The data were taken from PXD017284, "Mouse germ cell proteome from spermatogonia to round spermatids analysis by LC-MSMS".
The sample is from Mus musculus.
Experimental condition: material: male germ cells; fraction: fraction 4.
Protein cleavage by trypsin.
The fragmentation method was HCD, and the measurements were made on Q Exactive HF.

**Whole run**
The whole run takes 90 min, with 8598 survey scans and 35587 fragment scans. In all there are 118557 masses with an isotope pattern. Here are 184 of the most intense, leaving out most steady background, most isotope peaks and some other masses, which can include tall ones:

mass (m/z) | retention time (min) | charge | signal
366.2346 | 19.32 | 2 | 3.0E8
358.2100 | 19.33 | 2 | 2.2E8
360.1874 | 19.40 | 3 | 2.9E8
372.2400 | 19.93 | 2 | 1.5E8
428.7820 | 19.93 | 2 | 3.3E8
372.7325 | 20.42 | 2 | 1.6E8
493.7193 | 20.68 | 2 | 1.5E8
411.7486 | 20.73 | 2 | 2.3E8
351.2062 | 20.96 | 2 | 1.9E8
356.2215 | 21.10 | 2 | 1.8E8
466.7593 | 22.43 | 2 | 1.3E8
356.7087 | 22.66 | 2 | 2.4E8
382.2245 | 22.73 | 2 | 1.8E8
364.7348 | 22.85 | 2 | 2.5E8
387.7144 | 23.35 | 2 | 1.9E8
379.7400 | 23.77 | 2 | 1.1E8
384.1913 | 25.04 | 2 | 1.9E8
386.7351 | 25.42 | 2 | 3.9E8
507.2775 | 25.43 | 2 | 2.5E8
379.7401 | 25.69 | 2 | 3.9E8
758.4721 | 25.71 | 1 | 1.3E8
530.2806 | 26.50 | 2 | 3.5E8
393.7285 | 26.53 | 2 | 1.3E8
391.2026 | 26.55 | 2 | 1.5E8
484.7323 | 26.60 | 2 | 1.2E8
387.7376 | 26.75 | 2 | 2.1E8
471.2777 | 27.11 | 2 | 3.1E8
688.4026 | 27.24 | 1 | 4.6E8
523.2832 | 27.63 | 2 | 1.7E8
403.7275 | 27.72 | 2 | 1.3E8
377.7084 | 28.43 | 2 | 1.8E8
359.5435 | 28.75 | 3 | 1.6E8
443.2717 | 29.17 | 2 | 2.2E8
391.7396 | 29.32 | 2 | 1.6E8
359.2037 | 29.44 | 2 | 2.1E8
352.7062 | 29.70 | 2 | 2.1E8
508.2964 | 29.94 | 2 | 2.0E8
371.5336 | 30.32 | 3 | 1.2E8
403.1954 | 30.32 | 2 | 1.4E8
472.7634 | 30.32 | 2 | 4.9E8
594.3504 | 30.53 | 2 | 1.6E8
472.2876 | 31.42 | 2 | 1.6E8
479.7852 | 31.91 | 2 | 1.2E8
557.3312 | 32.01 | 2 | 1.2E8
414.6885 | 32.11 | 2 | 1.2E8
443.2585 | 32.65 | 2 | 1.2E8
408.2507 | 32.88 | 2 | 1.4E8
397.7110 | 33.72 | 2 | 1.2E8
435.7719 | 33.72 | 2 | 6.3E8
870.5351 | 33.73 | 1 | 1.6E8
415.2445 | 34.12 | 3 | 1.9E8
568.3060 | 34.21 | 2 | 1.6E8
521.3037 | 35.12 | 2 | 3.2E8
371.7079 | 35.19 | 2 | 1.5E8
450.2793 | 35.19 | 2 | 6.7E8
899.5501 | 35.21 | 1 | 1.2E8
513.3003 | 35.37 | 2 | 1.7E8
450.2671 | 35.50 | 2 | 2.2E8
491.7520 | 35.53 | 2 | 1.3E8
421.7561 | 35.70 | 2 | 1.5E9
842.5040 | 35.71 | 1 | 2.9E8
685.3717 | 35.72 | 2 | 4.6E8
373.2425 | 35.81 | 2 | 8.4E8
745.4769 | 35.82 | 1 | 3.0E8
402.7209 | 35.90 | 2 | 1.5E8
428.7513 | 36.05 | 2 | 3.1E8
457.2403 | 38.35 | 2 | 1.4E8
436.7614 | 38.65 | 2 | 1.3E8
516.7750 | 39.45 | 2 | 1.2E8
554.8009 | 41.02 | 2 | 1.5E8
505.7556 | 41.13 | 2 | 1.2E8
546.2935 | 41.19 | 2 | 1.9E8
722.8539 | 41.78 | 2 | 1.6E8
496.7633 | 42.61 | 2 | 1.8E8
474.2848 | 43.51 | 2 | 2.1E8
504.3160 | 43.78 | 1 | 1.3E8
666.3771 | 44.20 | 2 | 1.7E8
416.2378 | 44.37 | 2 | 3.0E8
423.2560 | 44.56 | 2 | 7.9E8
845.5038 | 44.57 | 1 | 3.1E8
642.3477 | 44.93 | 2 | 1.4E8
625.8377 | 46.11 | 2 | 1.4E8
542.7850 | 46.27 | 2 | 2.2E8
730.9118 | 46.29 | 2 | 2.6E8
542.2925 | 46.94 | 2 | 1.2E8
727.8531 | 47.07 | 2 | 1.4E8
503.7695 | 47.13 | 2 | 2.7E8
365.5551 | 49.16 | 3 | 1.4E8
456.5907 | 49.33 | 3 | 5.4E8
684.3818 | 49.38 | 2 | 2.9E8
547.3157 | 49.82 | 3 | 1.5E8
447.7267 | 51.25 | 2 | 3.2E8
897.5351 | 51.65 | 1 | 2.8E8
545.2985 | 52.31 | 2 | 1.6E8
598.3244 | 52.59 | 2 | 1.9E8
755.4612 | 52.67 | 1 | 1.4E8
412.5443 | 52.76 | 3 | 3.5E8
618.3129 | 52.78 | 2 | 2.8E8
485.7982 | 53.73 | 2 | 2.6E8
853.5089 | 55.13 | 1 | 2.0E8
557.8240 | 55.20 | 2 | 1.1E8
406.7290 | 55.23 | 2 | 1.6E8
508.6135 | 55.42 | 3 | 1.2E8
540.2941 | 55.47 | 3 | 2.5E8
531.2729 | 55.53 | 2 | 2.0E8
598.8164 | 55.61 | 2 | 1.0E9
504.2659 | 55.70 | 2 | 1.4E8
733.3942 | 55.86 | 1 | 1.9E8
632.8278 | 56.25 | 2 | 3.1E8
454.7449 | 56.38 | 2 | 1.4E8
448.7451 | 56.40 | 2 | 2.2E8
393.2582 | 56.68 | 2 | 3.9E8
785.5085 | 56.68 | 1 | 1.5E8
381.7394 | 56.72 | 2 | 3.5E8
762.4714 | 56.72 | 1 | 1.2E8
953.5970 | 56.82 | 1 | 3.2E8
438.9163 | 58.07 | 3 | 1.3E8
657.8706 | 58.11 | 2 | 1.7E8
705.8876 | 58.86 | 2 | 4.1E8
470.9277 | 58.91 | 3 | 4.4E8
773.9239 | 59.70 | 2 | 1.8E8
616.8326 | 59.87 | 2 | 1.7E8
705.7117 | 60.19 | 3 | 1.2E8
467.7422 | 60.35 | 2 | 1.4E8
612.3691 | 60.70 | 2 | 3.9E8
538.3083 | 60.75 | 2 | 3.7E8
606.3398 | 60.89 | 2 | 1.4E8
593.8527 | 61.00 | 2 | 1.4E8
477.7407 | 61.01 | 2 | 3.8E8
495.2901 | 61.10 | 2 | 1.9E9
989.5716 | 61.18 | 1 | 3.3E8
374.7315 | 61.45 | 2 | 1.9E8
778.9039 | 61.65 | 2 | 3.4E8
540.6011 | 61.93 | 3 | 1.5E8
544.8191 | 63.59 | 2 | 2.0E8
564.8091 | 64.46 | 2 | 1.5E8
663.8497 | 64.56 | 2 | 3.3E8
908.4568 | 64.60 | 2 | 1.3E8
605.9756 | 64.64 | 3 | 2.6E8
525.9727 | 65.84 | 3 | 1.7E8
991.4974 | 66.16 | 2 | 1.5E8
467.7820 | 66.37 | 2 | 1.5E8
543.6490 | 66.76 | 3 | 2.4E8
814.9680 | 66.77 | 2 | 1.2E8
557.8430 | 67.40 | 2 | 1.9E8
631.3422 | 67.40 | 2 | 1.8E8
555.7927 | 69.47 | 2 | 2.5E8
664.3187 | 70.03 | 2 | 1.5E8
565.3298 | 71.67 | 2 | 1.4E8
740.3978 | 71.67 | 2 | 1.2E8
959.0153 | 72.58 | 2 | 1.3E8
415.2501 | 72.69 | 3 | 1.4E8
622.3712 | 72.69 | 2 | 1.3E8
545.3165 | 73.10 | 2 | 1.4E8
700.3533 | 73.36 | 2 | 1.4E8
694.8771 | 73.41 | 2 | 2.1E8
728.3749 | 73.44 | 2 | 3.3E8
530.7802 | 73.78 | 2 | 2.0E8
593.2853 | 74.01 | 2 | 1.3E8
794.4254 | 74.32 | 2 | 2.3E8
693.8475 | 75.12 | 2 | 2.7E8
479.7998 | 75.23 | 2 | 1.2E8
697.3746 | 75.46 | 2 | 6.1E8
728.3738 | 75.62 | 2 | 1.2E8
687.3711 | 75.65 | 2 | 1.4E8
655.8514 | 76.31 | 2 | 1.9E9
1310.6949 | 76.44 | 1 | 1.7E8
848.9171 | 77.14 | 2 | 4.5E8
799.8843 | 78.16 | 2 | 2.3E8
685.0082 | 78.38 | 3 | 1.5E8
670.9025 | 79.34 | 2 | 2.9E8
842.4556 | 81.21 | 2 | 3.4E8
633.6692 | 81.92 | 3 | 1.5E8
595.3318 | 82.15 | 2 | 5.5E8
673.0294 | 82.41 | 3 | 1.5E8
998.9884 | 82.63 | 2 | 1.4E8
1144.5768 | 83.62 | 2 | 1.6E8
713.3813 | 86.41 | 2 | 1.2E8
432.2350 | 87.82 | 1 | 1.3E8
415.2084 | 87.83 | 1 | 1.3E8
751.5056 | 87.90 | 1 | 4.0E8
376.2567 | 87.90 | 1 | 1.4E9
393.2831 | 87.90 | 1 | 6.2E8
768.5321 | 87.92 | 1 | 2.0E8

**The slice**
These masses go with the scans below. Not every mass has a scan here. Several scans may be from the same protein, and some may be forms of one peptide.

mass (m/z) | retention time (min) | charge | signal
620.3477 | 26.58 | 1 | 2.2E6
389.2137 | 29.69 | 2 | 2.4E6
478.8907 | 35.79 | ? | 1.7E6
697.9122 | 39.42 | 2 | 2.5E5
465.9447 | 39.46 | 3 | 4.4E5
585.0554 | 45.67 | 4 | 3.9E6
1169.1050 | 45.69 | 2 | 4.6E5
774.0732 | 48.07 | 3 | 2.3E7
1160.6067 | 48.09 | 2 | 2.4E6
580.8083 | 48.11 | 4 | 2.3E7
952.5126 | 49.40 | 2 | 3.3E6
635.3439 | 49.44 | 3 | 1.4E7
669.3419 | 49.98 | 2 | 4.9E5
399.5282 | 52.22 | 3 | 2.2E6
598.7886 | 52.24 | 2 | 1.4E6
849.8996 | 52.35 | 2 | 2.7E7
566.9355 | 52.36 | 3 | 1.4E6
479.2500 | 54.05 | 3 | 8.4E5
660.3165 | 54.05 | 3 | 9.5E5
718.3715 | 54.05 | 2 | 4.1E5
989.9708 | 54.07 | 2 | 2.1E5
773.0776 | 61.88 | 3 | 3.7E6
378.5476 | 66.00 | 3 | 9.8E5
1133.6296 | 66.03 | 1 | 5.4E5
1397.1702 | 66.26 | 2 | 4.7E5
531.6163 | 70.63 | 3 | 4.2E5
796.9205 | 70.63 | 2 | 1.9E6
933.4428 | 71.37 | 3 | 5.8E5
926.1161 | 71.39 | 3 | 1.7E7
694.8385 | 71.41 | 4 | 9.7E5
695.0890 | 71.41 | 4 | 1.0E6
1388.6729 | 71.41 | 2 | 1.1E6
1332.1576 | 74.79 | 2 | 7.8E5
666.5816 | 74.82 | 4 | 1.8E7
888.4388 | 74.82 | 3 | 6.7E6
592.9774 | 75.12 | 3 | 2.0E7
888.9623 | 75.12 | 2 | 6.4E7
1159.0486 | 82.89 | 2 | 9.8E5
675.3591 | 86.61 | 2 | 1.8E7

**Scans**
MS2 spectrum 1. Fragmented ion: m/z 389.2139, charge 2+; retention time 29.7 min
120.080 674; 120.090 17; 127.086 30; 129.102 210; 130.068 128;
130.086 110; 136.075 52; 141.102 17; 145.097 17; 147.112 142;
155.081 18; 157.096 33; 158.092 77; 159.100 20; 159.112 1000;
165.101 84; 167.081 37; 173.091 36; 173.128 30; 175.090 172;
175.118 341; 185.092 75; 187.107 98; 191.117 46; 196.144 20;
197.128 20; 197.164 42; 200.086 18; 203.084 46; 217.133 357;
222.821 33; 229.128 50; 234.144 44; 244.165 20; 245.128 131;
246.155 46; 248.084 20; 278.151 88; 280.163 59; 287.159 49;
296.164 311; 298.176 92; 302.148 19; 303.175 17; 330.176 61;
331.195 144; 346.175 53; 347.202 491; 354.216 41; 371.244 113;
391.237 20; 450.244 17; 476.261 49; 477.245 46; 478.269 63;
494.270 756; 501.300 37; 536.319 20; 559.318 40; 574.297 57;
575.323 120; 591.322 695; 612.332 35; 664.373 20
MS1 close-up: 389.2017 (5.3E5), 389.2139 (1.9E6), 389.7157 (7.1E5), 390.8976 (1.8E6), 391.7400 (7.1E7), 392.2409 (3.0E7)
What it could be:
  SVPFTAR, 98%
From: Formin-like protein 3 (Fmnl3, Q6ZPF4)
Peak labels: {"120.080": "immonium F", "145.097": "int(TA-CO)", "155.081": "int(TA-H2O)", "158.092": "y1-NH3", "159.112": "a2", "173.091": "int(TA)", "175.118": "y1", "187.107": "b2", "197.128": "int(VP)", "217.133": "int(PF-CO)", "229.128": "y2-NH3", "245.128": "int(PF)", "246.155": "y2", "287.159": "y5-H2O(2+)", "296.164": "y5(2+)", "330.176": "y3-NH3", "346.175": "int(PFT)", "347.202": "y3", "476.261": "y4-H2O", "477.245": "y4-NH3", "494.270": "y4", "574.297": "y5-NH3", "591.322": "y5"}

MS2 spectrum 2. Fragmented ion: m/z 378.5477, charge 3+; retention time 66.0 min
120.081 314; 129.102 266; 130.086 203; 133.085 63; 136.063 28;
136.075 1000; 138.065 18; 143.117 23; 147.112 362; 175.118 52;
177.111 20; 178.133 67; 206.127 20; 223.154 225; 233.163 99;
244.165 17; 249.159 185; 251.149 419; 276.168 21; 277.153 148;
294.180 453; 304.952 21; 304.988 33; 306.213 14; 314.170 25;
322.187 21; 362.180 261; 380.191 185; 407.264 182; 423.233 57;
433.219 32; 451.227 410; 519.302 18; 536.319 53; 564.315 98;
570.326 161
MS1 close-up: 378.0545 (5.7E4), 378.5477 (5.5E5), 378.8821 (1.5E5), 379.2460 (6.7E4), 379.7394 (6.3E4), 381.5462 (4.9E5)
What it could be:
  HLEALYLFK, 99%
From: Nuclear pore complex protein Nup98-Nup96 (Nup98, Q6PFD9)
Peak labels: {"120.081": "immonium F", "129.102": "y1-H2O", "130.086": "y1-NH3", "136.075": "immonium Y", "147.112": "y1", "223.154": "a2", "251.149": "b2", "276.168": "y2-H2O", "277.153": "y2-NH3", "294.180": "y2", "314.170": "int(LEA)", "362.180": "b3-H2O", "380.191": "b3", "407.264": "y3", "423.233": "a4", "433.219": "b4-H2O", "451.227": "b4", "536.319": "a5", "564.315": "b5", "570.326": "y4"}

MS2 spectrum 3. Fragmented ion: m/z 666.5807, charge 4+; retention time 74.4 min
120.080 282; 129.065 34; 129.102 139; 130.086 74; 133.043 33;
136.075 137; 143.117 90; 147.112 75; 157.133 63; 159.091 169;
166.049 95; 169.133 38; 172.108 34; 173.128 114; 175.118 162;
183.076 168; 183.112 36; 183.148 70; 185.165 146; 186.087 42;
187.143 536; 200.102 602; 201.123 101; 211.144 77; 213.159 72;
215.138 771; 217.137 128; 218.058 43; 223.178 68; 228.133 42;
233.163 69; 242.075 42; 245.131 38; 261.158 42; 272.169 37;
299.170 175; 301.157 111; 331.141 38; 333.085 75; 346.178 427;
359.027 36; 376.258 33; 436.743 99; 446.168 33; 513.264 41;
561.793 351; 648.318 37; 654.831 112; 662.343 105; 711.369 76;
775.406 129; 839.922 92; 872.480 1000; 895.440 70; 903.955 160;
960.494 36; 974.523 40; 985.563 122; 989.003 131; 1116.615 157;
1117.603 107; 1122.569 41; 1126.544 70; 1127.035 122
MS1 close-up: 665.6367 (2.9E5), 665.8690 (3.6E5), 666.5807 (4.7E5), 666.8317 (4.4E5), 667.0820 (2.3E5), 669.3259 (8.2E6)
What it could be:
  AQVLDC[Carbamidomethyl]GLQEQLWPHMESLRPR, 99%
From: Inositol-3-phosphate synthase 1 (Isyna1, Q9JHU9)
Peak labels: {"133.043": "immonium C(cam)", "159.091": "immonium W", "172.108": "a2", "175.118": "y1", "183.076": "b2-NH3", "200.102": "b2", "272.169": "y2", "299.170": "b3", "331.141": "int(C[Carbamidomethyl]GL)", "333.085": "int(DC[Carbamidomethyl]G)", "446.168": "int(LDC[Carbamidomethyl]G)", "513.264": "y8(2+)", "561.793": "y9(2+)", "654.831": "y10(2+)", "711.369": "y11(2+)", "775.406": "y12(2+)", "839.922": "y13(2+)", "895.440": "y14-NH3(2+)", "903.955": "y14(2+)", "960.494": "y15(2+)", "989.003": "y16(2+)", "1122.569": "y9", "1126.544": "y18(2+)"}

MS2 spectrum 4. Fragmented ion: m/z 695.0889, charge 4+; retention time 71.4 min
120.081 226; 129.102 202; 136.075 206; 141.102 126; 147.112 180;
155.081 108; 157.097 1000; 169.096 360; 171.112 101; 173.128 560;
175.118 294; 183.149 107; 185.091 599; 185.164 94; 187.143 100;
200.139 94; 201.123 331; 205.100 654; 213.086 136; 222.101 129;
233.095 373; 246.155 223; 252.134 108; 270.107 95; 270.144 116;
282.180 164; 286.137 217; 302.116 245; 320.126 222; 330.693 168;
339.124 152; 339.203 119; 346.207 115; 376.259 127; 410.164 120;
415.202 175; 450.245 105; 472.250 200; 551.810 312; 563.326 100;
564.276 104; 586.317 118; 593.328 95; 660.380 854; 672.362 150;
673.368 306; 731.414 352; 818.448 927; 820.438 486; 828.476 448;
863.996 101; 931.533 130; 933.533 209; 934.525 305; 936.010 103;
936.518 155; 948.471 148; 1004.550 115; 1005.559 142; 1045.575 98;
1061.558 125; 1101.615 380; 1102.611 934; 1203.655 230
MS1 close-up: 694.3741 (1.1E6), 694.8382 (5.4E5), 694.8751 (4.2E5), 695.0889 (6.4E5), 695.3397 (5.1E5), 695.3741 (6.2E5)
What it could be:
  TMSIVSYNHLGNNDGQNLSAPLQFR with an M+1 precursor, 90%
From: Inositol-3-phosphate synthase 1 (Isyna1, Q9JHU9)
Peak labels: {"120.081": "immonium F", "136.075": "immonium Y", "175.118": "y1", "205.100": "a2", "233.095": "b2", "282.180": "int(APL)", "302.116": "b3-H2O", "320.126": "b3", "330.693": "y5(2+)", "339.203": "int(PLQ)", "415.202": "b4-H2O", "450.245": "y3", "563.326": "y4", "660.380": "y5", "731.414": "y6", "818.448": "y7", "931.533": "y8", "1045.575": "y9"}

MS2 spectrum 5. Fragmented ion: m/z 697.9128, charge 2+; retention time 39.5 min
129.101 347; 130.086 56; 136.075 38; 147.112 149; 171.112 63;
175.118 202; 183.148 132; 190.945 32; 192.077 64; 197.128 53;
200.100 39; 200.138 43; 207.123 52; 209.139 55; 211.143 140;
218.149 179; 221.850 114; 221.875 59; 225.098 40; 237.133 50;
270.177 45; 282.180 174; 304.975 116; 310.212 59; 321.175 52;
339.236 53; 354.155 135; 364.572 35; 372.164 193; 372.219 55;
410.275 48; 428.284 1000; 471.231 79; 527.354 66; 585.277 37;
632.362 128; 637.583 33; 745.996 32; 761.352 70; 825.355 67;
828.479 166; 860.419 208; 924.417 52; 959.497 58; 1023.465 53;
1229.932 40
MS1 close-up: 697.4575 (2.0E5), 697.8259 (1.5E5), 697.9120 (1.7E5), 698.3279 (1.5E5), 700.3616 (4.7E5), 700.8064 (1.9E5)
What it could be:
  VPLKEPVPTISSK, 80%
From: Teashirt homolog 2 (Tshz2, Q68FE9), if the peptide is right
Peak labels: {"129.101": "y1-H2O", "130.086": "y1-NH3", "147.112": "y1", "197.128": "b2", "310.212": "b3", "321.175": "y3", "632.362": "y6", "828.479": "y8"}

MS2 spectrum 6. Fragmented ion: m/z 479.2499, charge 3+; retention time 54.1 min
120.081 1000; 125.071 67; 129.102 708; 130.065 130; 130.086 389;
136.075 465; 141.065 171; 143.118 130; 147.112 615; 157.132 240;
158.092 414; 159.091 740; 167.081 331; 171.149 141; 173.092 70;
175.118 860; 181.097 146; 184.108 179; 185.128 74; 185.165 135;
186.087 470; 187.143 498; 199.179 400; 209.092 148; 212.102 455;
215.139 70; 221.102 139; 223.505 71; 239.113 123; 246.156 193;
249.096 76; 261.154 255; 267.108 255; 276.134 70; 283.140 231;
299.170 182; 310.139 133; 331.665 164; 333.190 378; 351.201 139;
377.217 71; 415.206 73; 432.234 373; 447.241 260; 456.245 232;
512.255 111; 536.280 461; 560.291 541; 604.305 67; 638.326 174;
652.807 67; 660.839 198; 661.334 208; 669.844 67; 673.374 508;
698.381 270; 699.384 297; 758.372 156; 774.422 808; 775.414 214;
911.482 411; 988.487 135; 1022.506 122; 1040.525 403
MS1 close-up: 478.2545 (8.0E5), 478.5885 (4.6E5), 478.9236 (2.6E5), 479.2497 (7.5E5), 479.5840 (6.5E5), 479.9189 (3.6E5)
What it could be:
  PNAIEHTLQWAR, 99%
From: Ubiquitin-like modifier-activating enzyme 1 (Uba1, Q02053)
Peak labels: {"157.132": "int(AI-CO)", "158.092": "y1-NH3", "159.091": "immonium W", "175.118": "y1", "184.108": "a2", "185.128": "int(AI)", "186.087": "int(NA)", "187.143": "int(TL-CO)", "212.102": "b2", "215.139": "int(TL)", "221.102": "int(HT-H2O)", "239.113": "int(HT)", "246.156": "y2", "249.096": "int(EH-H2O)", "267.108": "int(EH)", "283.140": "b3", "299.170": "int(NAI)", "331.665": "b6(2+)", "415.206": "y3-NH3", "432.234": "y3", "447.241": "y7-H2O(2+)", "456.245": "y7(2+)", "512.255": "y8-NH3(2+)", "560.291": "y4", "604.305": "y10-NH3(2+)", "660.839": "y11-H2O(2+)", "661.334": "y11-NH3(2+)", "669.844": "y11(2+)", "673.374": "y5", "774.422": "y6", "911.482": "y7", "1022.506": "y8-H2O", "1040.525": "y8"}

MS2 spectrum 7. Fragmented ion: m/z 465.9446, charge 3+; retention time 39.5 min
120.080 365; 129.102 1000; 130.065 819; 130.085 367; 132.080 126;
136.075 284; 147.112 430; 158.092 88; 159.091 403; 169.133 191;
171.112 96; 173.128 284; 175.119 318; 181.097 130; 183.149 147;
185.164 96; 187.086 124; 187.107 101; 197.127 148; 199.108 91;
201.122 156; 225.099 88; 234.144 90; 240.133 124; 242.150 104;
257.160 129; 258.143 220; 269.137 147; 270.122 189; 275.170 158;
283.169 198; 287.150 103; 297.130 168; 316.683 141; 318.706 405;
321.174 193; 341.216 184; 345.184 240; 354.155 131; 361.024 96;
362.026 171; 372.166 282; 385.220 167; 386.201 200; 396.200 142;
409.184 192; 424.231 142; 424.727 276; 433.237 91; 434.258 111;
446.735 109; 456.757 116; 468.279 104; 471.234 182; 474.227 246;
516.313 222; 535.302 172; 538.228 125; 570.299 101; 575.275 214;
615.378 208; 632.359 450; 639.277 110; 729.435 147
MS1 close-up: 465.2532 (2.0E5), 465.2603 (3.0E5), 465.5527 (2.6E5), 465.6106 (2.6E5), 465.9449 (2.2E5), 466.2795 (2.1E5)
What it could be:
  VPLKEPVPTISSK with an M+1 precursor, 99%
From: Teashirt homolog 2 (Tshz2, Q68FE9)
Peak labels: {"129.102": "y1-H2O", "130.085": "y1-NH3", "147.112": "y1", "169.133": "a2", "197.127": "b2", "234.144": "y2", "275.170": "b5-H2O(2+)", "316.683": "y6(2+)", "321.174": "y3", "434.258": "y4", "535.302": "y5", "632.359": "y6"}

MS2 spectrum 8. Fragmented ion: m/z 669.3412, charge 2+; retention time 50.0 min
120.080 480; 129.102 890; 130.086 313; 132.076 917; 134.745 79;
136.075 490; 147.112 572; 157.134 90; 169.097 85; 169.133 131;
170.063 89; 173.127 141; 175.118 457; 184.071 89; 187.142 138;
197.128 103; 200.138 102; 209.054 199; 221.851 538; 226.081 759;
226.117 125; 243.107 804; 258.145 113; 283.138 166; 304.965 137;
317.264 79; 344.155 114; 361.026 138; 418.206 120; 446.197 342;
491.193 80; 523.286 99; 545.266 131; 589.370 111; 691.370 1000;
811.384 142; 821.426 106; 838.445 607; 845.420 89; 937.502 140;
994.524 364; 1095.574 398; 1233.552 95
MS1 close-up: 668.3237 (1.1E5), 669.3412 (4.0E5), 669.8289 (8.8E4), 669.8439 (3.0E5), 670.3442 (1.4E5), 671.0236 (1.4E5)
What it could be:
  NQTGVFPANYVK, 99%
From: SH3 domain-containing protein 19 (Sh3d19, Q91X43)
Peak labels: {"120.080": "immonium F", "129.102": "y1-H2O", "130.086": "y1-NH3", "136.075": "immonium Y", "147.112": "y1", "169.097": "int(PA)", "226.081": "b2-NH3", "243.107": "b2", "258.145": "int(TGV)", "283.138": "int(PAN)", "344.155": "b3", "523.286": "y4", "545.266": "int(PANYV)", "691.370": "y6", "821.426": "y7-NH3", "838.445": "y7", "937.502": "y8", "994.524": "y9", "1095.574": "y10"}

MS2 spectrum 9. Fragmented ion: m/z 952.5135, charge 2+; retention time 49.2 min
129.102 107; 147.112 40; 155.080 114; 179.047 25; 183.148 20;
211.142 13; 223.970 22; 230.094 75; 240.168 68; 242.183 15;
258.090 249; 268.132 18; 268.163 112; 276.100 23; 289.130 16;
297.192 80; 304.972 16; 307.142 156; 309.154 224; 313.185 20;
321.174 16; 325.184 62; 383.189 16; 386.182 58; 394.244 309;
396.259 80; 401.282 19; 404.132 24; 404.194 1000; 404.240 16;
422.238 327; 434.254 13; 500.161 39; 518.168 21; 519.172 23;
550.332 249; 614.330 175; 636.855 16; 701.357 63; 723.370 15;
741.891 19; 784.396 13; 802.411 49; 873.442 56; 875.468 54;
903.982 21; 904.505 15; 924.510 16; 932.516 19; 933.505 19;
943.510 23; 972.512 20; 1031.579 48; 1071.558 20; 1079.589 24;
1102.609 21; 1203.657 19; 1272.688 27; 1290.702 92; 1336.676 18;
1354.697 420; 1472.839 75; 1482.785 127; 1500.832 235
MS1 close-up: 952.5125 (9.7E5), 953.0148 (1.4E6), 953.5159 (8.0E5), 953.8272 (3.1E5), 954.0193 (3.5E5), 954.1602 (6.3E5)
What it could be:
  PGPGIKPGEVVATSPLPC[Carbamidomethyl]K, 99%
From: Inositol-3-phosphate synthase 1 (Isyna1, Q9JHU9)
Peak labels: {"129.102": "y1-H2O", "147.112": "y1", "155.080": "b2", "183.148": "int(PL-CO)", "211.142": "int(PL)", "230.094": "int(PC[Carbamidomethyl]-CO)", "242.183": "int(IK)", "258.090": "int(PC[Carbamidomethyl])", "268.163": "int(PGI)", "289.130": "y2-H2O", "307.142": "y2", "309.154": "b4", "325.184": "int(GPGI)", "383.189": "int(PGEV)", "386.182": "y3-H2O", "394.244": "a5", "396.259": "int(PGIK)", "404.194": "y3", "422.238": "b5", "550.332": "b6", "614.330": "y5", "636.855": "b14-H2O(2+)", "701.357": "y6", "741.891": "y14(2+)", "784.396": "y7-H2O", "802.411": "y7", "873.442": "y8", "875.468": "y17(2+)", "903.982": "y18(2+)", "932.516": "b10", "943.510": "prec-H2O(2+)", "972.512": "y9", "1031.579": "b11", "1102.609": "b12", "1203.657": "b13", "1272.688": "b14-H2O", "1290.702": "b14", "1336.676": "y13-H2O", "1354.697": "y13", "1472.839": "a16", "1482.785": "y14", "1500.832": "b16"}

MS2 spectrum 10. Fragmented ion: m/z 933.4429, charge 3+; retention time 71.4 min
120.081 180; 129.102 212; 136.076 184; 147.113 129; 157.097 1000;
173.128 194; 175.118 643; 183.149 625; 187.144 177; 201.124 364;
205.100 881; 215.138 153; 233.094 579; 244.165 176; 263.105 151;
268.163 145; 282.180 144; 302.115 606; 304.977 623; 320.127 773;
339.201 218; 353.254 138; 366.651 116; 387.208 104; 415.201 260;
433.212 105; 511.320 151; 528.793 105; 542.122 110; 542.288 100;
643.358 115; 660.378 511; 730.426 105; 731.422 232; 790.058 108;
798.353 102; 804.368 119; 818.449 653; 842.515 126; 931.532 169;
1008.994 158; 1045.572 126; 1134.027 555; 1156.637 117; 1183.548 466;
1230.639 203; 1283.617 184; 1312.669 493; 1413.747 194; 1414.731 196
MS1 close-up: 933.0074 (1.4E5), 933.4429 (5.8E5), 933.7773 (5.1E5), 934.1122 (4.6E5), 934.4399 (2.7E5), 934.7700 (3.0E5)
What it could be:
  TMSIVSYNHLGNNDGQNLSAPLQFR with a sodium ion in place of a proton (+21.982 Da) (unlocalised), 90%
From: Inositol-3-phosphate synthase 1 (Isyna1, Q9JHU9)
Peak labels: {"120.081": "immonium F", "136.076": "immonium Y", "173.128": "int(SI-CO)", "175.118": "y1", "201.124": "int(SI)", "205.100": "a2", "233.094": "b2", "282.180": "int(APL)", "302.115": "b3-H2O", "320.127": "b3", "339.201": "int(PLQ)", "415.201": "b4-H2O", "433.212": "b4", "643.358": "y5-NH3", "660.378": "y5", "731.422": "y6", "818.449": "y7", "931.532": "y8", "1008.994": "y18(2+)", "1045.572": "y9", "1134.027": "y20(2+)", "1183.548": "y21(2+)", "1230.639": "y11", "1283.617": "y23(2+)"}

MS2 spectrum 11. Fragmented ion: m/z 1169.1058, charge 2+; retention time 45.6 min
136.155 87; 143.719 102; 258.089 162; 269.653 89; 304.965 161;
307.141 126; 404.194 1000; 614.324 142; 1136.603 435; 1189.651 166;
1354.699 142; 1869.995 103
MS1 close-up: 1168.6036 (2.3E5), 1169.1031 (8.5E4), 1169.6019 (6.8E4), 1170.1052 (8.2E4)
What it could be:
  M[Oxidation]ERPGPGIKPGEVVATSPLPC[Carbamidomethyl]K with an M+1 precursor, 40%
  MERPGP[Oxidation]GIKPGEVVATSPLPC[Carbamidomethyl]K with an M+1 precursor, 10%
  MERP[Oxidation]GPGIKPGEVVATSPLPC[Carbamidomethyl]K with an M+1 precursor, 10%
From: Inositol-3-phosphate synthase 1 (Isyna1, Q9JHU9), if the peptide is right
Peak labels (top candidate): {"258.089": "int(PC[Carbamidomethyl])", "307.141": "y2", "404.194": "y3", "614.324": "y5", "1136.603": "b11", "1354.699": "y13"}

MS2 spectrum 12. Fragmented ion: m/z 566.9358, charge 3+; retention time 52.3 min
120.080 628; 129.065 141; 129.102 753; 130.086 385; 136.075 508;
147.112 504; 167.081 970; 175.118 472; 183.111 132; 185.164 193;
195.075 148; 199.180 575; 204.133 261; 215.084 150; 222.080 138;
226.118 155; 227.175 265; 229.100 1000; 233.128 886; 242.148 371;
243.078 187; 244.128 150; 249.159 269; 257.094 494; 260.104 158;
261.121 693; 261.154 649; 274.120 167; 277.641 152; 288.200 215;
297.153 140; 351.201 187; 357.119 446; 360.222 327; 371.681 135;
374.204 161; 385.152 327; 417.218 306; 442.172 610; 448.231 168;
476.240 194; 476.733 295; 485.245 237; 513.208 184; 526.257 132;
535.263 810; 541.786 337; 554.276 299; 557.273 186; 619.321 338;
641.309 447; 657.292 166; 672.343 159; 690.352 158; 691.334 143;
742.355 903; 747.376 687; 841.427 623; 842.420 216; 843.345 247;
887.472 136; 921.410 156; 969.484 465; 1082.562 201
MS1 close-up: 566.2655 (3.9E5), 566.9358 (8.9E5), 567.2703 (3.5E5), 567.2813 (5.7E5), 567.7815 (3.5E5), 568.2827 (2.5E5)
What it could be:
  [Gln->pyro-Glu]-QMNPYIQVTSHQNR, 99%
From: Ubiquitin-like modifier-activating enzyme 1 (Uba1, Q02053)
Peak labels: {"136.075": "immonium Y", "175.118": "y1", "215.084": "a2", "243.078": "b2", "277.641": "y4(2+)", "357.119": "b3", "371.681": "y6(2+)", "374.204": "int(PYI)", "417.218": "y3", "448.231": "y11(3+)", "476.240": "y8-H2O(2+)", "476.733": "y8-NH3(2+)", "485.245": "y8(2+)", "541.786": "y9(2+)", "554.276": "y4", "641.309": "y5", "742.355": "y6", "841.427": "y7", "969.484": "y8", "1082.562": "y9"}

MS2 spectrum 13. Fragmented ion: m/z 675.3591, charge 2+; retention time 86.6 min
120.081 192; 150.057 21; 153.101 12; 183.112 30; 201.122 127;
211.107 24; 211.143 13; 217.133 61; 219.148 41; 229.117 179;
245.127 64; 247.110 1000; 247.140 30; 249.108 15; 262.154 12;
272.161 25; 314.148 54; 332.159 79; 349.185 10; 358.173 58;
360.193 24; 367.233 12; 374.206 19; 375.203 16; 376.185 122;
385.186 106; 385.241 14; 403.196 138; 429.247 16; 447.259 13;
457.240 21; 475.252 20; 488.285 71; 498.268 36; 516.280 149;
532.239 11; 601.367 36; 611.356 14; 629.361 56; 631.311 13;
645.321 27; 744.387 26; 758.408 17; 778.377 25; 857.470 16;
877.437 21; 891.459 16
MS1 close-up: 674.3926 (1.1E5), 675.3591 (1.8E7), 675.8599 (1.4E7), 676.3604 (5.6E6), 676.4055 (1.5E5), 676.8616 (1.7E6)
What it could be:
  EVFVPFSALLPM, 99%
From: Inositol-3-phosphate synthase 1 (Isyna1, Q9JHU9)
Peak labels: {"120.081": "immonium F", "150.057": "y1", "201.122": "a2", "211.107": "b2-H2O", "211.143": "int(LP)", "217.133": "int(PF-CO)", "219.148": "int(VF-CO)", "229.117": "b2", "245.127": "int(PF)", "247.110": "y2", "247.140": "int(VF)", "272.161": "int(SAL)", "314.148": "int(PFS-H2O)", "332.159": "int(PFS)", "358.173": "b3-H2O", "360.193": "y3", "376.185": "b3", "385.241": "int(SALL)", "403.196": "int(PFSA)", "447.259": "a4", "457.240": "b4-H2O", "475.252": "b4", "516.280": "int(PFSAL)", "629.361": "int(PFSALL)", "877.437": "b8"}

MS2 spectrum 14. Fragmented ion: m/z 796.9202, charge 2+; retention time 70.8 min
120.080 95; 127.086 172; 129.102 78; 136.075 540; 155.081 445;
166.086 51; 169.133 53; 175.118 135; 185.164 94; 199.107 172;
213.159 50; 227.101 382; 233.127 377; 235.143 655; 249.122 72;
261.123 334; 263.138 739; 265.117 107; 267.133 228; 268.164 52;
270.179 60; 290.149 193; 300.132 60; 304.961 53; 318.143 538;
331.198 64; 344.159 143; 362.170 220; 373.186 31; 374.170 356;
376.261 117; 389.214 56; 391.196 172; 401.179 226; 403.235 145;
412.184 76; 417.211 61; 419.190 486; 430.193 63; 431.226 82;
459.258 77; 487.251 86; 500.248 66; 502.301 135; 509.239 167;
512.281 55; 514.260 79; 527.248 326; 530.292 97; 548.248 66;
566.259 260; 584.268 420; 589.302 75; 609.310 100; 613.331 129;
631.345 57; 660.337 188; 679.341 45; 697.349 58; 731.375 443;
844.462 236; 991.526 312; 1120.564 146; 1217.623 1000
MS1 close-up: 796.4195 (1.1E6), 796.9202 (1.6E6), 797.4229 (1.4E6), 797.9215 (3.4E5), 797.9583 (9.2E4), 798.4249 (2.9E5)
What it could be:
  VYIPEFIAANQTAR, 99%
From: Inositol-3-phosphate synthase 1 (Isyna1, Q9JHU9)
Peak labels: {"120.080": "immonium F", "136.075": "immonium Y", "175.118": "y1", "235.143": "a2", "263.138": "b2", "374.170": "int(PEF)", "403.235": "int(FIAA)", "487.251": "int(IPEF)", "589.302": "y5", "609.310": "y11(2+)", "660.337": "y6", "731.375": "y7", "844.462": "y8", "991.526": "y9", "1120.564": "y10", "1217.623": "y11"}

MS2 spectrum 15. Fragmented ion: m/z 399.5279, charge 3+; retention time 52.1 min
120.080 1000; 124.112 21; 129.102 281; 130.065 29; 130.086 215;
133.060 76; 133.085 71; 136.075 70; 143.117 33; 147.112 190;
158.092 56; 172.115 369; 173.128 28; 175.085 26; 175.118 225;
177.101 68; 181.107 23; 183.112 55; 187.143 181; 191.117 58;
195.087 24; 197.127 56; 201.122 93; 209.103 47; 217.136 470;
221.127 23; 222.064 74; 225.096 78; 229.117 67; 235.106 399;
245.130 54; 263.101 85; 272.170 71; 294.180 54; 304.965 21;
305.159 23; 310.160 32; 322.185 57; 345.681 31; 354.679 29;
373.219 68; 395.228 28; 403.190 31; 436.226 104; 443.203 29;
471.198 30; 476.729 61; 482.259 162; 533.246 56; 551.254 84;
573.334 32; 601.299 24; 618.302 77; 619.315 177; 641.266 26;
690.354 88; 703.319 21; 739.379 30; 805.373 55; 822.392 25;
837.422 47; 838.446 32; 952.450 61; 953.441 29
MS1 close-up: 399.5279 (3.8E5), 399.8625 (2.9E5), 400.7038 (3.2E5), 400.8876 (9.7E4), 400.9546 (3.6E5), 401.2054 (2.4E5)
What it could be:
  MIDFAHSTFK, 99%
From: Inositol hexakisphosphate kinase 1 (Ip6k1, Q6PD10)
Peak labels: {"120.080": "immonium F", "129.102": "y1-H2O", "130.086": "y1-NH3", "147.112": "y1", "181.107": "int(AH-CO)", "201.122": "int(ID-CO)", "209.103": "int(AH)", "217.136": "a2", "225.096": "int(HS)", "229.117": "int(ID)", "235.106": "int(DF-CO)", "245.130": "b2", "263.101": "int(DF)", "294.180": "y2", "310.160": "y5(2+)", "345.681": "y6(2+)", "395.228": "y3", "443.203": "b8-H2O(2+)", "471.198": "int(DFAH)", "476.729": "y8(2+)", "482.259": "y4", "619.315": "y5", "690.354": "y6", "837.422": "y7", "952.450": "y8"}

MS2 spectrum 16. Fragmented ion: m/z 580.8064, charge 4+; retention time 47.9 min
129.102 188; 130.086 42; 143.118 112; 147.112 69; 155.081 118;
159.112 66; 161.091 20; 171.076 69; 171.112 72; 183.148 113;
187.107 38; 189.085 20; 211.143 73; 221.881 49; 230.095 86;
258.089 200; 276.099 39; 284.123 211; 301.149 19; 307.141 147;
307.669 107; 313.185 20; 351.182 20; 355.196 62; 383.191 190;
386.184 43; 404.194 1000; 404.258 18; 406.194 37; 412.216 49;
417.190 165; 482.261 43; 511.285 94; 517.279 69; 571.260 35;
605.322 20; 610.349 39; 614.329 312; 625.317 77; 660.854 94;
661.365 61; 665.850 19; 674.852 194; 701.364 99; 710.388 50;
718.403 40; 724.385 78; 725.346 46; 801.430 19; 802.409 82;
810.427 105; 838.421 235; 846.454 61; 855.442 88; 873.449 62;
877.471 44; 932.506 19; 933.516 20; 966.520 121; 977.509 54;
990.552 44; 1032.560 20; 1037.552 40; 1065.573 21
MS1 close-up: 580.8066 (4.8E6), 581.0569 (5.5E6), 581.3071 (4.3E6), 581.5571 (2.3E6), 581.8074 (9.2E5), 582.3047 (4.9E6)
Relative to scan 9, the neutral mass is about 416.18 Da heavier. Recurring here: that scan's y1, y2, y3, y5, y6, y7 and y8. Moved by the same mass: that scan's b2 to 571.260 (b5 here), b4 to 725.346 (b7 here), b5 to 838.421 (b8 here), b6 to 966.520 (b9 here).
What it could be:
  MERPGPGIKPGEVVATSPLPC[Carbamidomethyl]K, 99%
From: Inositol-3-phosphate synthase 1 (Isyna1, Q9JHU9)
Peak labels: {"129.102": "y1-H2O", "130.086": "y1-NH3", "143.118": "int(GI-CO)", "147.112": "y1", "155.081": "int(PG)", "161.091": "int(TS-CO)", "171.076": "int(TS-H2O)", "171.112": "int(GI)", "183.148": "int(PL-CO)", "189.085": "int(TS)", "211.143": "int(PL)", "230.095": "int(PC[Carbamidomethyl]-CO)", "258.089": "int(PC[Carbamidomethyl])", "284.123": "int(PGE)", "307.141": "y2", "307.669": "y5(2+)", "351.182": "y6(2+)", "355.196": "b10(3+)", "383.191": "int(PGEV)", "386.184": "y3-H2O", "404.194": "y3", "412.216": "int(KPGE)", "417.190": "b3", "482.261": "int(PGEVV)", "517.279": "y4", "571.260": "b5", "614.329": "y5", "625.317": "b12(2+)", "665.850": "b13-H2O(2+)", "674.852": "b13(2+)", "701.364": "y6", "724.385": "b14(2+)", "725.346": "b7", "801.430": "b16-H2O(2+)", "802.409": "y7", "810.427": "b16(2+)", "838.421": "b8", "855.442": "y8-H2O", "873.449": "y8", "966.520": "b9"}

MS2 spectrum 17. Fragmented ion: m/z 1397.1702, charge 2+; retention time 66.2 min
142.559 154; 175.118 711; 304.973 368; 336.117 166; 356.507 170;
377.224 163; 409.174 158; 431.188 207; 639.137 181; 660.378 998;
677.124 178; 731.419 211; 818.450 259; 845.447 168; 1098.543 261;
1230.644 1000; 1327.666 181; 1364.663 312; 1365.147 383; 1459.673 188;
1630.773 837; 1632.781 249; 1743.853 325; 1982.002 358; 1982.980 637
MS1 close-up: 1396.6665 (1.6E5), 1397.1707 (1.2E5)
What it could be:
  TM[Oxidation]SIVSYNHLGNNDGQNLSAPLQFR with an M+1 precursor, 90%
From: Inositol-3-phosphate synthase 1 (Isyna1, Q9JHU9)
Peak labels: {"175.118": "y1", "336.117": "b3", "431.188": "b4-H2O", "660.378": "y5", "731.419": "y6", "818.450": "y7", "1098.543": "b10-CH4SO", "1230.644": "y11", "1327.666": "y12-H2O", "1364.663": "prec-CH4SO(2+)", "1630.773": "y15", "1743.853": "y16"}

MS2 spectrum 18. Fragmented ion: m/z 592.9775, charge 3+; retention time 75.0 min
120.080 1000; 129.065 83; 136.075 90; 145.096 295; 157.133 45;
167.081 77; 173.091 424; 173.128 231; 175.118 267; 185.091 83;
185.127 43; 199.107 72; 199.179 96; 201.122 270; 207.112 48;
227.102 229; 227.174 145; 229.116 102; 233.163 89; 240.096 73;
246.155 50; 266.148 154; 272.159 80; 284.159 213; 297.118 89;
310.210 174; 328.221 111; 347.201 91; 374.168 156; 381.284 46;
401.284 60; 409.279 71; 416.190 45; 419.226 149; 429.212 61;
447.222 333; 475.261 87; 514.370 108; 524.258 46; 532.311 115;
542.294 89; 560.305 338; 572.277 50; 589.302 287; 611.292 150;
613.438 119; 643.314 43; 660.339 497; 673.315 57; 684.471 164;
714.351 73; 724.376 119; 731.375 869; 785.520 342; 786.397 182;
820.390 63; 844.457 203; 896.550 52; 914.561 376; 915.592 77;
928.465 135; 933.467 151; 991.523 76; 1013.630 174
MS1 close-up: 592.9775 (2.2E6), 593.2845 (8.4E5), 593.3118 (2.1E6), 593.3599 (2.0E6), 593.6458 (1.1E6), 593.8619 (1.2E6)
Compared with scan 14, this peptide measures about 184.08 Da heavier. The peaks in common include that scan's y1, y5, y6, y7, y8 and y9. Moved by the same mass: that scan's b2 to 447.222 (b4 here).
What it could be:
  PSVYIPEFIAANQTAR, 99%
From: Inositol-3-phosphate synthase 1 (Isyna1, Q9JHU9)
Peak labels: {"120.080": "immonium F", "136.075": "immonium Y", "145.096": "int(TA-CO)", "157.133": "int(IA-CO)", "167.081": "b2-H2O", "173.091": "int(TA)", "175.118": "y1", "185.091": "b2", "185.127": "int(IA)", "199.107": "int(PE-CO)", "227.102": "int(PE)", "246.155": "y2", "266.148": "b3-H2O", "284.159": "b3", "347.201": "y3", "374.168": "int(PEF)", "419.226": "a4", "429.212": "b4-H2O", "447.222": "b4", "475.261": "y4", "532.311": "a5", "542.294": "b5-H2O", "560.305": "b5", "572.277": "y5-NH3", "589.302": "y5", "643.314": "y6-NH3", "660.339": "y6", "714.351": "y7-NH3", "731.375": "y7", "786.397": "b7", "844.457": "y8", "933.467": "b8", "991.523": "y9"}

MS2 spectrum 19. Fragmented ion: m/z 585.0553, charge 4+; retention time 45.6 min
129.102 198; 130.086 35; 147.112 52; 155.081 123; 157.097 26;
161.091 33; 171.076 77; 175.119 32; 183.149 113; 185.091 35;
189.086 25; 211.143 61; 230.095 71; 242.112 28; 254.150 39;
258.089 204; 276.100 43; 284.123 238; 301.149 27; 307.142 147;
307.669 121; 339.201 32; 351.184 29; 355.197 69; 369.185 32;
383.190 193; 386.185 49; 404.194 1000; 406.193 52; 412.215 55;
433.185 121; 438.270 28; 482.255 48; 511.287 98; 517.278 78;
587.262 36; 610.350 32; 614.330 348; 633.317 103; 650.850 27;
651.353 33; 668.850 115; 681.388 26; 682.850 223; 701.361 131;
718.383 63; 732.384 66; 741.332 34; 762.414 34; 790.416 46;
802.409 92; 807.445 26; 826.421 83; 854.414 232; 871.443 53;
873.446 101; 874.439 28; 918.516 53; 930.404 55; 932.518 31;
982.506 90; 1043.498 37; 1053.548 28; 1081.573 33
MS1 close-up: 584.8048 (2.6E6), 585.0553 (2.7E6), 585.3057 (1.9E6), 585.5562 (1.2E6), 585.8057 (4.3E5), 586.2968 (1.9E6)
What it could be:
  M[Oxidation]ERPGPGIKPGEVVATSPLPC[Carbamidomethyl]K with an M+1 precursor, 95%
From: Inositol-3-phosphate synthase 1 (Isyna1, Q9JHU9)
Peak labels: {"129.102": "y1-H2O", "130.086": "y1-NH3", "147.112": "y1", "155.081": "int(PG)", "157.097": "int(SP-CO)", "161.091": "int(TS-CO)", "171.076": "int(TS-H2O)", "183.149": "int(PL-CO)", "185.091": "int(SP)", "189.086": "int(TS)", "211.143": "int(PL)", "230.095": "int(PC[Carbamidomethyl]-CO)", "258.089": "int(PC[Carbamidomethyl])", "284.123": "int(PGE)", "307.142": "y2", "307.669": "y5(2+)", "351.184": "y6(2+)", "369.185": "b3-CH4SO", "383.190": "int(PGEV)", "386.185": "y3-H2O", "404.194": "y3", "412.215": "int(KPGE)", "433.185": "b3", "482.255": "int(PGEVV)", "517.278": "y4", "587.262": "b5", "614.330": "y5", "633.317": "b12(2+)", "668.850": "y13-H2O(2+)", "682.850": "b13(2+)", "701.361": "y6", "732.384": "b14(2+)", "741.332": "b7", "790.416": "b8-CH4SO", "802.409": "y7", "826.421": "a8", "854.414": "b8", "873.446": "y8", "918.516": "b9-CH4SO", "982.506": "b9"}

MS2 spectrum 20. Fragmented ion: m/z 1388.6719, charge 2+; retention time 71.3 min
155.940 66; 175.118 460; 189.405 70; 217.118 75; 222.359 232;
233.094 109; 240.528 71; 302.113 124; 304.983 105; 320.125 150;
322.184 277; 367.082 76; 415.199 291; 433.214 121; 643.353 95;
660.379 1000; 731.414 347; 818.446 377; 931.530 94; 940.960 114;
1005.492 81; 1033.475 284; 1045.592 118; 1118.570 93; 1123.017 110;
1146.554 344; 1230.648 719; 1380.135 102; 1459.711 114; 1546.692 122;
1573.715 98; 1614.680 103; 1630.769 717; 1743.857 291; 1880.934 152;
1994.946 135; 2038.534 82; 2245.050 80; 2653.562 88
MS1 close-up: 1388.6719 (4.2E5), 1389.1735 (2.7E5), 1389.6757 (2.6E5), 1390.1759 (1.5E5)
Compared with scan 10, this peptide measures about 21.98 Da lighter. The peaks in common include that scan's b4, y1, y5, y6, y7, y8, y9 and y11. Shifted by that mass, divided by the ion's charge: that scan's y20(2+) to 1123.017.
What it could be:
  TMSIVSYNHLGNNDGQNLSAPLQFR, 99%
From: Inositol-3-phosphate synthase 1 (Isyna1, Q9JHU9)
Peak labels: {"175.118": "y1", "233.094": "b2", "302.113": "b3-H2O", "320.125": "b3", "322.184": "y2", "415.199": "b4-H2O", "433.214": "b4", "643.353": "y5-NH3", "660.379": "y5", "731.414": "y6", "818.446": "y7", "931.530": "y8", "940.960": "y17(2+)", "1033.475": "b9", "1045.592": "y9", "1123.017": "y20(2+)", "1146.554": "b10", "1230.648": "y11", "1380.135": "prec-NH3(2+)", "1459.711": "y13", "1546.692": "b14", "1630.769": "y15", "1743.857": "y16", "1880.934": "y17", "1994.946": "y18", "2245.050": "y20"}

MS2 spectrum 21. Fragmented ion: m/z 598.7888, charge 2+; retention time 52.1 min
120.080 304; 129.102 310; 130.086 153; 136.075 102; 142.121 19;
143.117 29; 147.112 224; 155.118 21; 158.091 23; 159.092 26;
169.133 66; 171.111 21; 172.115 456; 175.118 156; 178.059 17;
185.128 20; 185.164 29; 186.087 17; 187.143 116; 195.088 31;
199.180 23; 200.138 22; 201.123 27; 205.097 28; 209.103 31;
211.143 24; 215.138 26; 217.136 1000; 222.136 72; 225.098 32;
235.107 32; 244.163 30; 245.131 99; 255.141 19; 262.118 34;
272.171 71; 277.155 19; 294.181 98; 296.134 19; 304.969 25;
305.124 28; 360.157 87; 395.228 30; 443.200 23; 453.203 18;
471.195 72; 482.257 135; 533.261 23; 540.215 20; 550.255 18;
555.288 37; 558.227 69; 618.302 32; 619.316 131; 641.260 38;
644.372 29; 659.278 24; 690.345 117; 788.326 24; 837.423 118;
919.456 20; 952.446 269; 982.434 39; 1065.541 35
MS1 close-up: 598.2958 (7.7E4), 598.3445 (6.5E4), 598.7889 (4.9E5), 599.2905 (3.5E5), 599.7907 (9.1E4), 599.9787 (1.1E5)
The same neutral mass as scan 15, at another charge and at about the same time. Shared peaks include that scan's y1, y2, y3, y4, y5, y6, y7 and y8.
What it could be:
  MIDFAHSTFK, 99%
From: Inositol hexakisphosphate kinase 1 (Ip6k1, Q6PD10)
Peak labels: {"120.080": "immonium F", "129.102": "y1-H2O", "130.086": "y1-NH3", "147.112": "y1", "209.103": "int(AH)", "217.136": "a2", "225.098": "int(HS)", "245.131": "b2", "277.155": "y2-NH3", "294.181": "y2", "296.134": "int(AHS)", "360.157": "b3", "395.228": "y3", "443.200": "b8-H2O(2+)", "471.195": "int(DFAH)", "482.257": "y4", "533.261": "y9(2+)", "619.316": "y5", "690.345": "y6", "837.423": "y7", "952.446": "y8", "1065.541": "y9"}

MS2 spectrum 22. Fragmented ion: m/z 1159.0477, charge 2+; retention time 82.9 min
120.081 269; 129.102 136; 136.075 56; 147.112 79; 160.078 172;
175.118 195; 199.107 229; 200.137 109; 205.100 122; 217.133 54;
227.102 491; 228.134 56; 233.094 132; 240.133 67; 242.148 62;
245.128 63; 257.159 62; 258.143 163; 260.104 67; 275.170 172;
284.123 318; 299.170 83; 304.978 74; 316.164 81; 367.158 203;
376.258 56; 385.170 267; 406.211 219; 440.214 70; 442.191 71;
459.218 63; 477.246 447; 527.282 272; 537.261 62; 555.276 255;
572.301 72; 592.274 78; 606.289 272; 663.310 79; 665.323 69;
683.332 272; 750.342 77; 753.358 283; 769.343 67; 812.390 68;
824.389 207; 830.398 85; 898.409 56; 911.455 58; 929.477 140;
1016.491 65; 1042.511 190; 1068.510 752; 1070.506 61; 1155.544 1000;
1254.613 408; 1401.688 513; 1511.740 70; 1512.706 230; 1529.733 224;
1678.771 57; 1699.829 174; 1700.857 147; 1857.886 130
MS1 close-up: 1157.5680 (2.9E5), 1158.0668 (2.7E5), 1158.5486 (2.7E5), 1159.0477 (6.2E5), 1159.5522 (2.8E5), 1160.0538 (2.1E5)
What it could be:
  MTPEGTGLQFVSPFAFEAMQK with an M+1 precursor, 99%
From: Integrator complex subunit 2 (Ints2, Q80UK8)
Peak labels: {"120.081": "immonium F", "129.102": "y1-H2O", "147.112": "y1", "199.107": "int(TP)", "205.100": "a2", "217.133": "int(PF-CO)", "227.102": "int(PE)", "233.094": "b2", "242.148": "int(LQ)", "245.128": "int(PF)", "257.159": "y2-H2O", "258.143": "y2-NH3", "260.104": "int(MQ)", "275.170": "y2", "284.123": "int(PEG)", "299.170": "int(GLQ)", "316.164": "int(PFA)", "385.170": "int(TPEG)", "406.211": "y3", "442.191": "int(PEGTG)", "477.246": "y4", "555.276": "int(PEGTGL)", "592.274": "int(PFAFE)", "606.289": "y5", "663.310": "int(PFAFEA)", "753.358": "y6", "769.343": "b8-H2O", "824.389": "y7", "1042.511": "y19(2+)", "1068.510": "y9", "1155.544": "y10", "1254.613": "y11", "1401.688": "y12", "1511.740": "y13-H2O", "1512.706": "y13-NH3", "1529.733": "y13", "1699.829": "y15", "1857.886": "y17"}

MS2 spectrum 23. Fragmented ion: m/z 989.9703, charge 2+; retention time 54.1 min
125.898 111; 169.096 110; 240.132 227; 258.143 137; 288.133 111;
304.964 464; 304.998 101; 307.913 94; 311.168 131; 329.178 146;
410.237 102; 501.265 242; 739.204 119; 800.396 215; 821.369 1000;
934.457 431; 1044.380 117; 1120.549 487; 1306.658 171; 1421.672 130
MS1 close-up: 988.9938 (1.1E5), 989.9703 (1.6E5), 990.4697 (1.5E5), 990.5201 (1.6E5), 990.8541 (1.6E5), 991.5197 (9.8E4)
What it could be:
  IGYSHDSVSVIPNC[Carbamidomethyl]QFR, 90%
From: Actin-related protein 6 (Actr6, Q9D864)
Peak labels: {"821.369": "y6", "934.457": "y7", "1120.549": "y9", "1306.658": "y11", "1421.672": "y12"}

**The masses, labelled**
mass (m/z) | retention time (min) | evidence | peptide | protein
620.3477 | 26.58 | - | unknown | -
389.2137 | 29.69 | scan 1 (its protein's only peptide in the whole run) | SVPFTAR | Fmnl3 (rests on one peptide)
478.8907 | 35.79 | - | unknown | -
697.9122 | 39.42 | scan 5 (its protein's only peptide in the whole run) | VPLKEPVPTISSK (uncertain) | Tshz2, if the peptide is right (rests on one peptide)
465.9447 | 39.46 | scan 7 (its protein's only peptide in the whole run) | VPLKEPVPTISSK with an M+1 precursor | Tshz2 (rests on one peptide)
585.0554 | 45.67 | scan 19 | M[Oxidation]ERPGPGIKPGEVVATSPLPC[Carbamidomethyl]K with an M+1 precursor | Isyna1
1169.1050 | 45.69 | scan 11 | M[Oxidation]ERPGPGIKPGEVVATSPLPC[Carbamidomethyl]K with an M+1 precursor (only a guess) | Isyna1, if the peptide is right
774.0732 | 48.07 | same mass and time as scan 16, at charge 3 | MERPGPGIKPGEVVATSPLPC[Carbamidomethyl]K | Isyna1
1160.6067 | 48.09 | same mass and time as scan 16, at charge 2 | MERPGPGIKPGEVVATSPLPC[Carbamidomethyl]K | Isyna1
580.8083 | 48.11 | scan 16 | MERPGPGIKPGEVVATSPLPC[Carbamidomethyl]K | Isyna1
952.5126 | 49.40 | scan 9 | PGPGIKPGEVVATSPLPC[Carbamidomethyl]K | Isyna1
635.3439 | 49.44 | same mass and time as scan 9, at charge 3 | PGPGIKPGEVVATSPLPC[Carbamidomethyl]K | Isyna1
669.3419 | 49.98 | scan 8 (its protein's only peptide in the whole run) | NQTGVFPANYVK | Sh3d19 (rests on one peptide)
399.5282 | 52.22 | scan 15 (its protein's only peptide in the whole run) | MIDFAHSTFK | Ip6k1 (rests on one peptide)
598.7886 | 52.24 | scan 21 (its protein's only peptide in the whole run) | MIDFAHSTFK | Ip6k1 (rests on one peptide)
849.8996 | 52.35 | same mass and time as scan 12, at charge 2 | [Gln->pyro-Glu]-QMNPYIQVTSHQNR | Uba1
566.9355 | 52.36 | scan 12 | [Gln->pyro-Glu]-QMNPYIQVTSHQNR | Uba1
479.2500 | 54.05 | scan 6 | PNAIEHTLQWAR | Uba1
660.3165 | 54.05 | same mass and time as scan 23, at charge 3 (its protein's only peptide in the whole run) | IGYSHDSVSVIPNC[Carbamidomethyl]QFR | Actr6 (rests on one peptide)
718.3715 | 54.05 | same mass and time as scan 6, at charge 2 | PNAIEHTLQWAR | Uba1
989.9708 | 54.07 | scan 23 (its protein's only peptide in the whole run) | IGYSHDSVSVIPNC[Carbamidomethyl]QFR | Actr6 (rests on one peptide)
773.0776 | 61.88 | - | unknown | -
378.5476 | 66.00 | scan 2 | HLEALYLFK | Nup98
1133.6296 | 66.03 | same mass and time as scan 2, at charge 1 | HLEALYLFK | Nup98
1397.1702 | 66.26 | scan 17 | TM[Oxidation]SIVSYNHLGNNDGQNLSAPLQFR with an M+1 precursor | Isyna1
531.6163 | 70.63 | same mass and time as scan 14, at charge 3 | VYIPEFIAANQTAR | Isyna1
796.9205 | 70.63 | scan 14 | VYIPEFIAANQTAR | Isyna1
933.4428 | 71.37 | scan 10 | TMSIVSYNHLGNNDGQNLSAPLQFR + a sodium ion in place of a proton (+21.982 Da) (site open) | Isyna1
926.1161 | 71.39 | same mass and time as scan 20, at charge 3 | TMSIVSYNHLGNNDGQNLSAPLQFR | Isyna1
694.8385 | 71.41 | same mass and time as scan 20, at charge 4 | TMSIVSYNHLGNNDGQNLSAPLQFR | Isyna1
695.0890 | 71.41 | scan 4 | TMSIVSYNHLGNNDGQNLSAPLQFR with an M+1 precursor | Isyna1
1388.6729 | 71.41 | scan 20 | TMSIVSYNHLGNNDGQNLSAPLQFR | Isyna1
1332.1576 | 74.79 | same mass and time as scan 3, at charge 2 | AQVLDC[Carbamidomethyl]GLQEQLWPHMESLRPR | Isyna1
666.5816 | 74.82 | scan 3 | AQVLDC[Carbamidomethyl]GLQEQLWPHMESLRPR | Isyna1
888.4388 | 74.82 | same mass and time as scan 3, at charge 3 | AQVLDC[Carbamidomethyl]GLQEQLWPHMESLRPR | Isyna1
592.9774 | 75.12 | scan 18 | PSVYIPEFIAANQTAR | Isyna1
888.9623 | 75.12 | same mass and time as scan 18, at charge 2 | PSVYIPEFIAANQTAR | Isyna1
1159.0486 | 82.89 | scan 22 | MTPEGTGLQFVSPFAFEAMQK with an M+1 precursor | Ints2
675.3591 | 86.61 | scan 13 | EVFVPFSALLPM | Isyna1

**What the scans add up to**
- Scans 3, 4, 9, 10, 13, 14, 16, 17, 18, 19 and 20: 7 peptides of Inositol-3-phosphate synthase 1 (Isyna1, Q9JHU9). These scans cover residues 118-129, 154-191, 326-350 and 508-529 of its 557 residues. Scan 11 may belong here too.
- Scans 6 and 12: 2 peptides of Ubiquitin-like modifier-activating enzyme 1 (Uba1, Q02053). These scans cover residues 538-551 and 638-649 of its 1058 residues.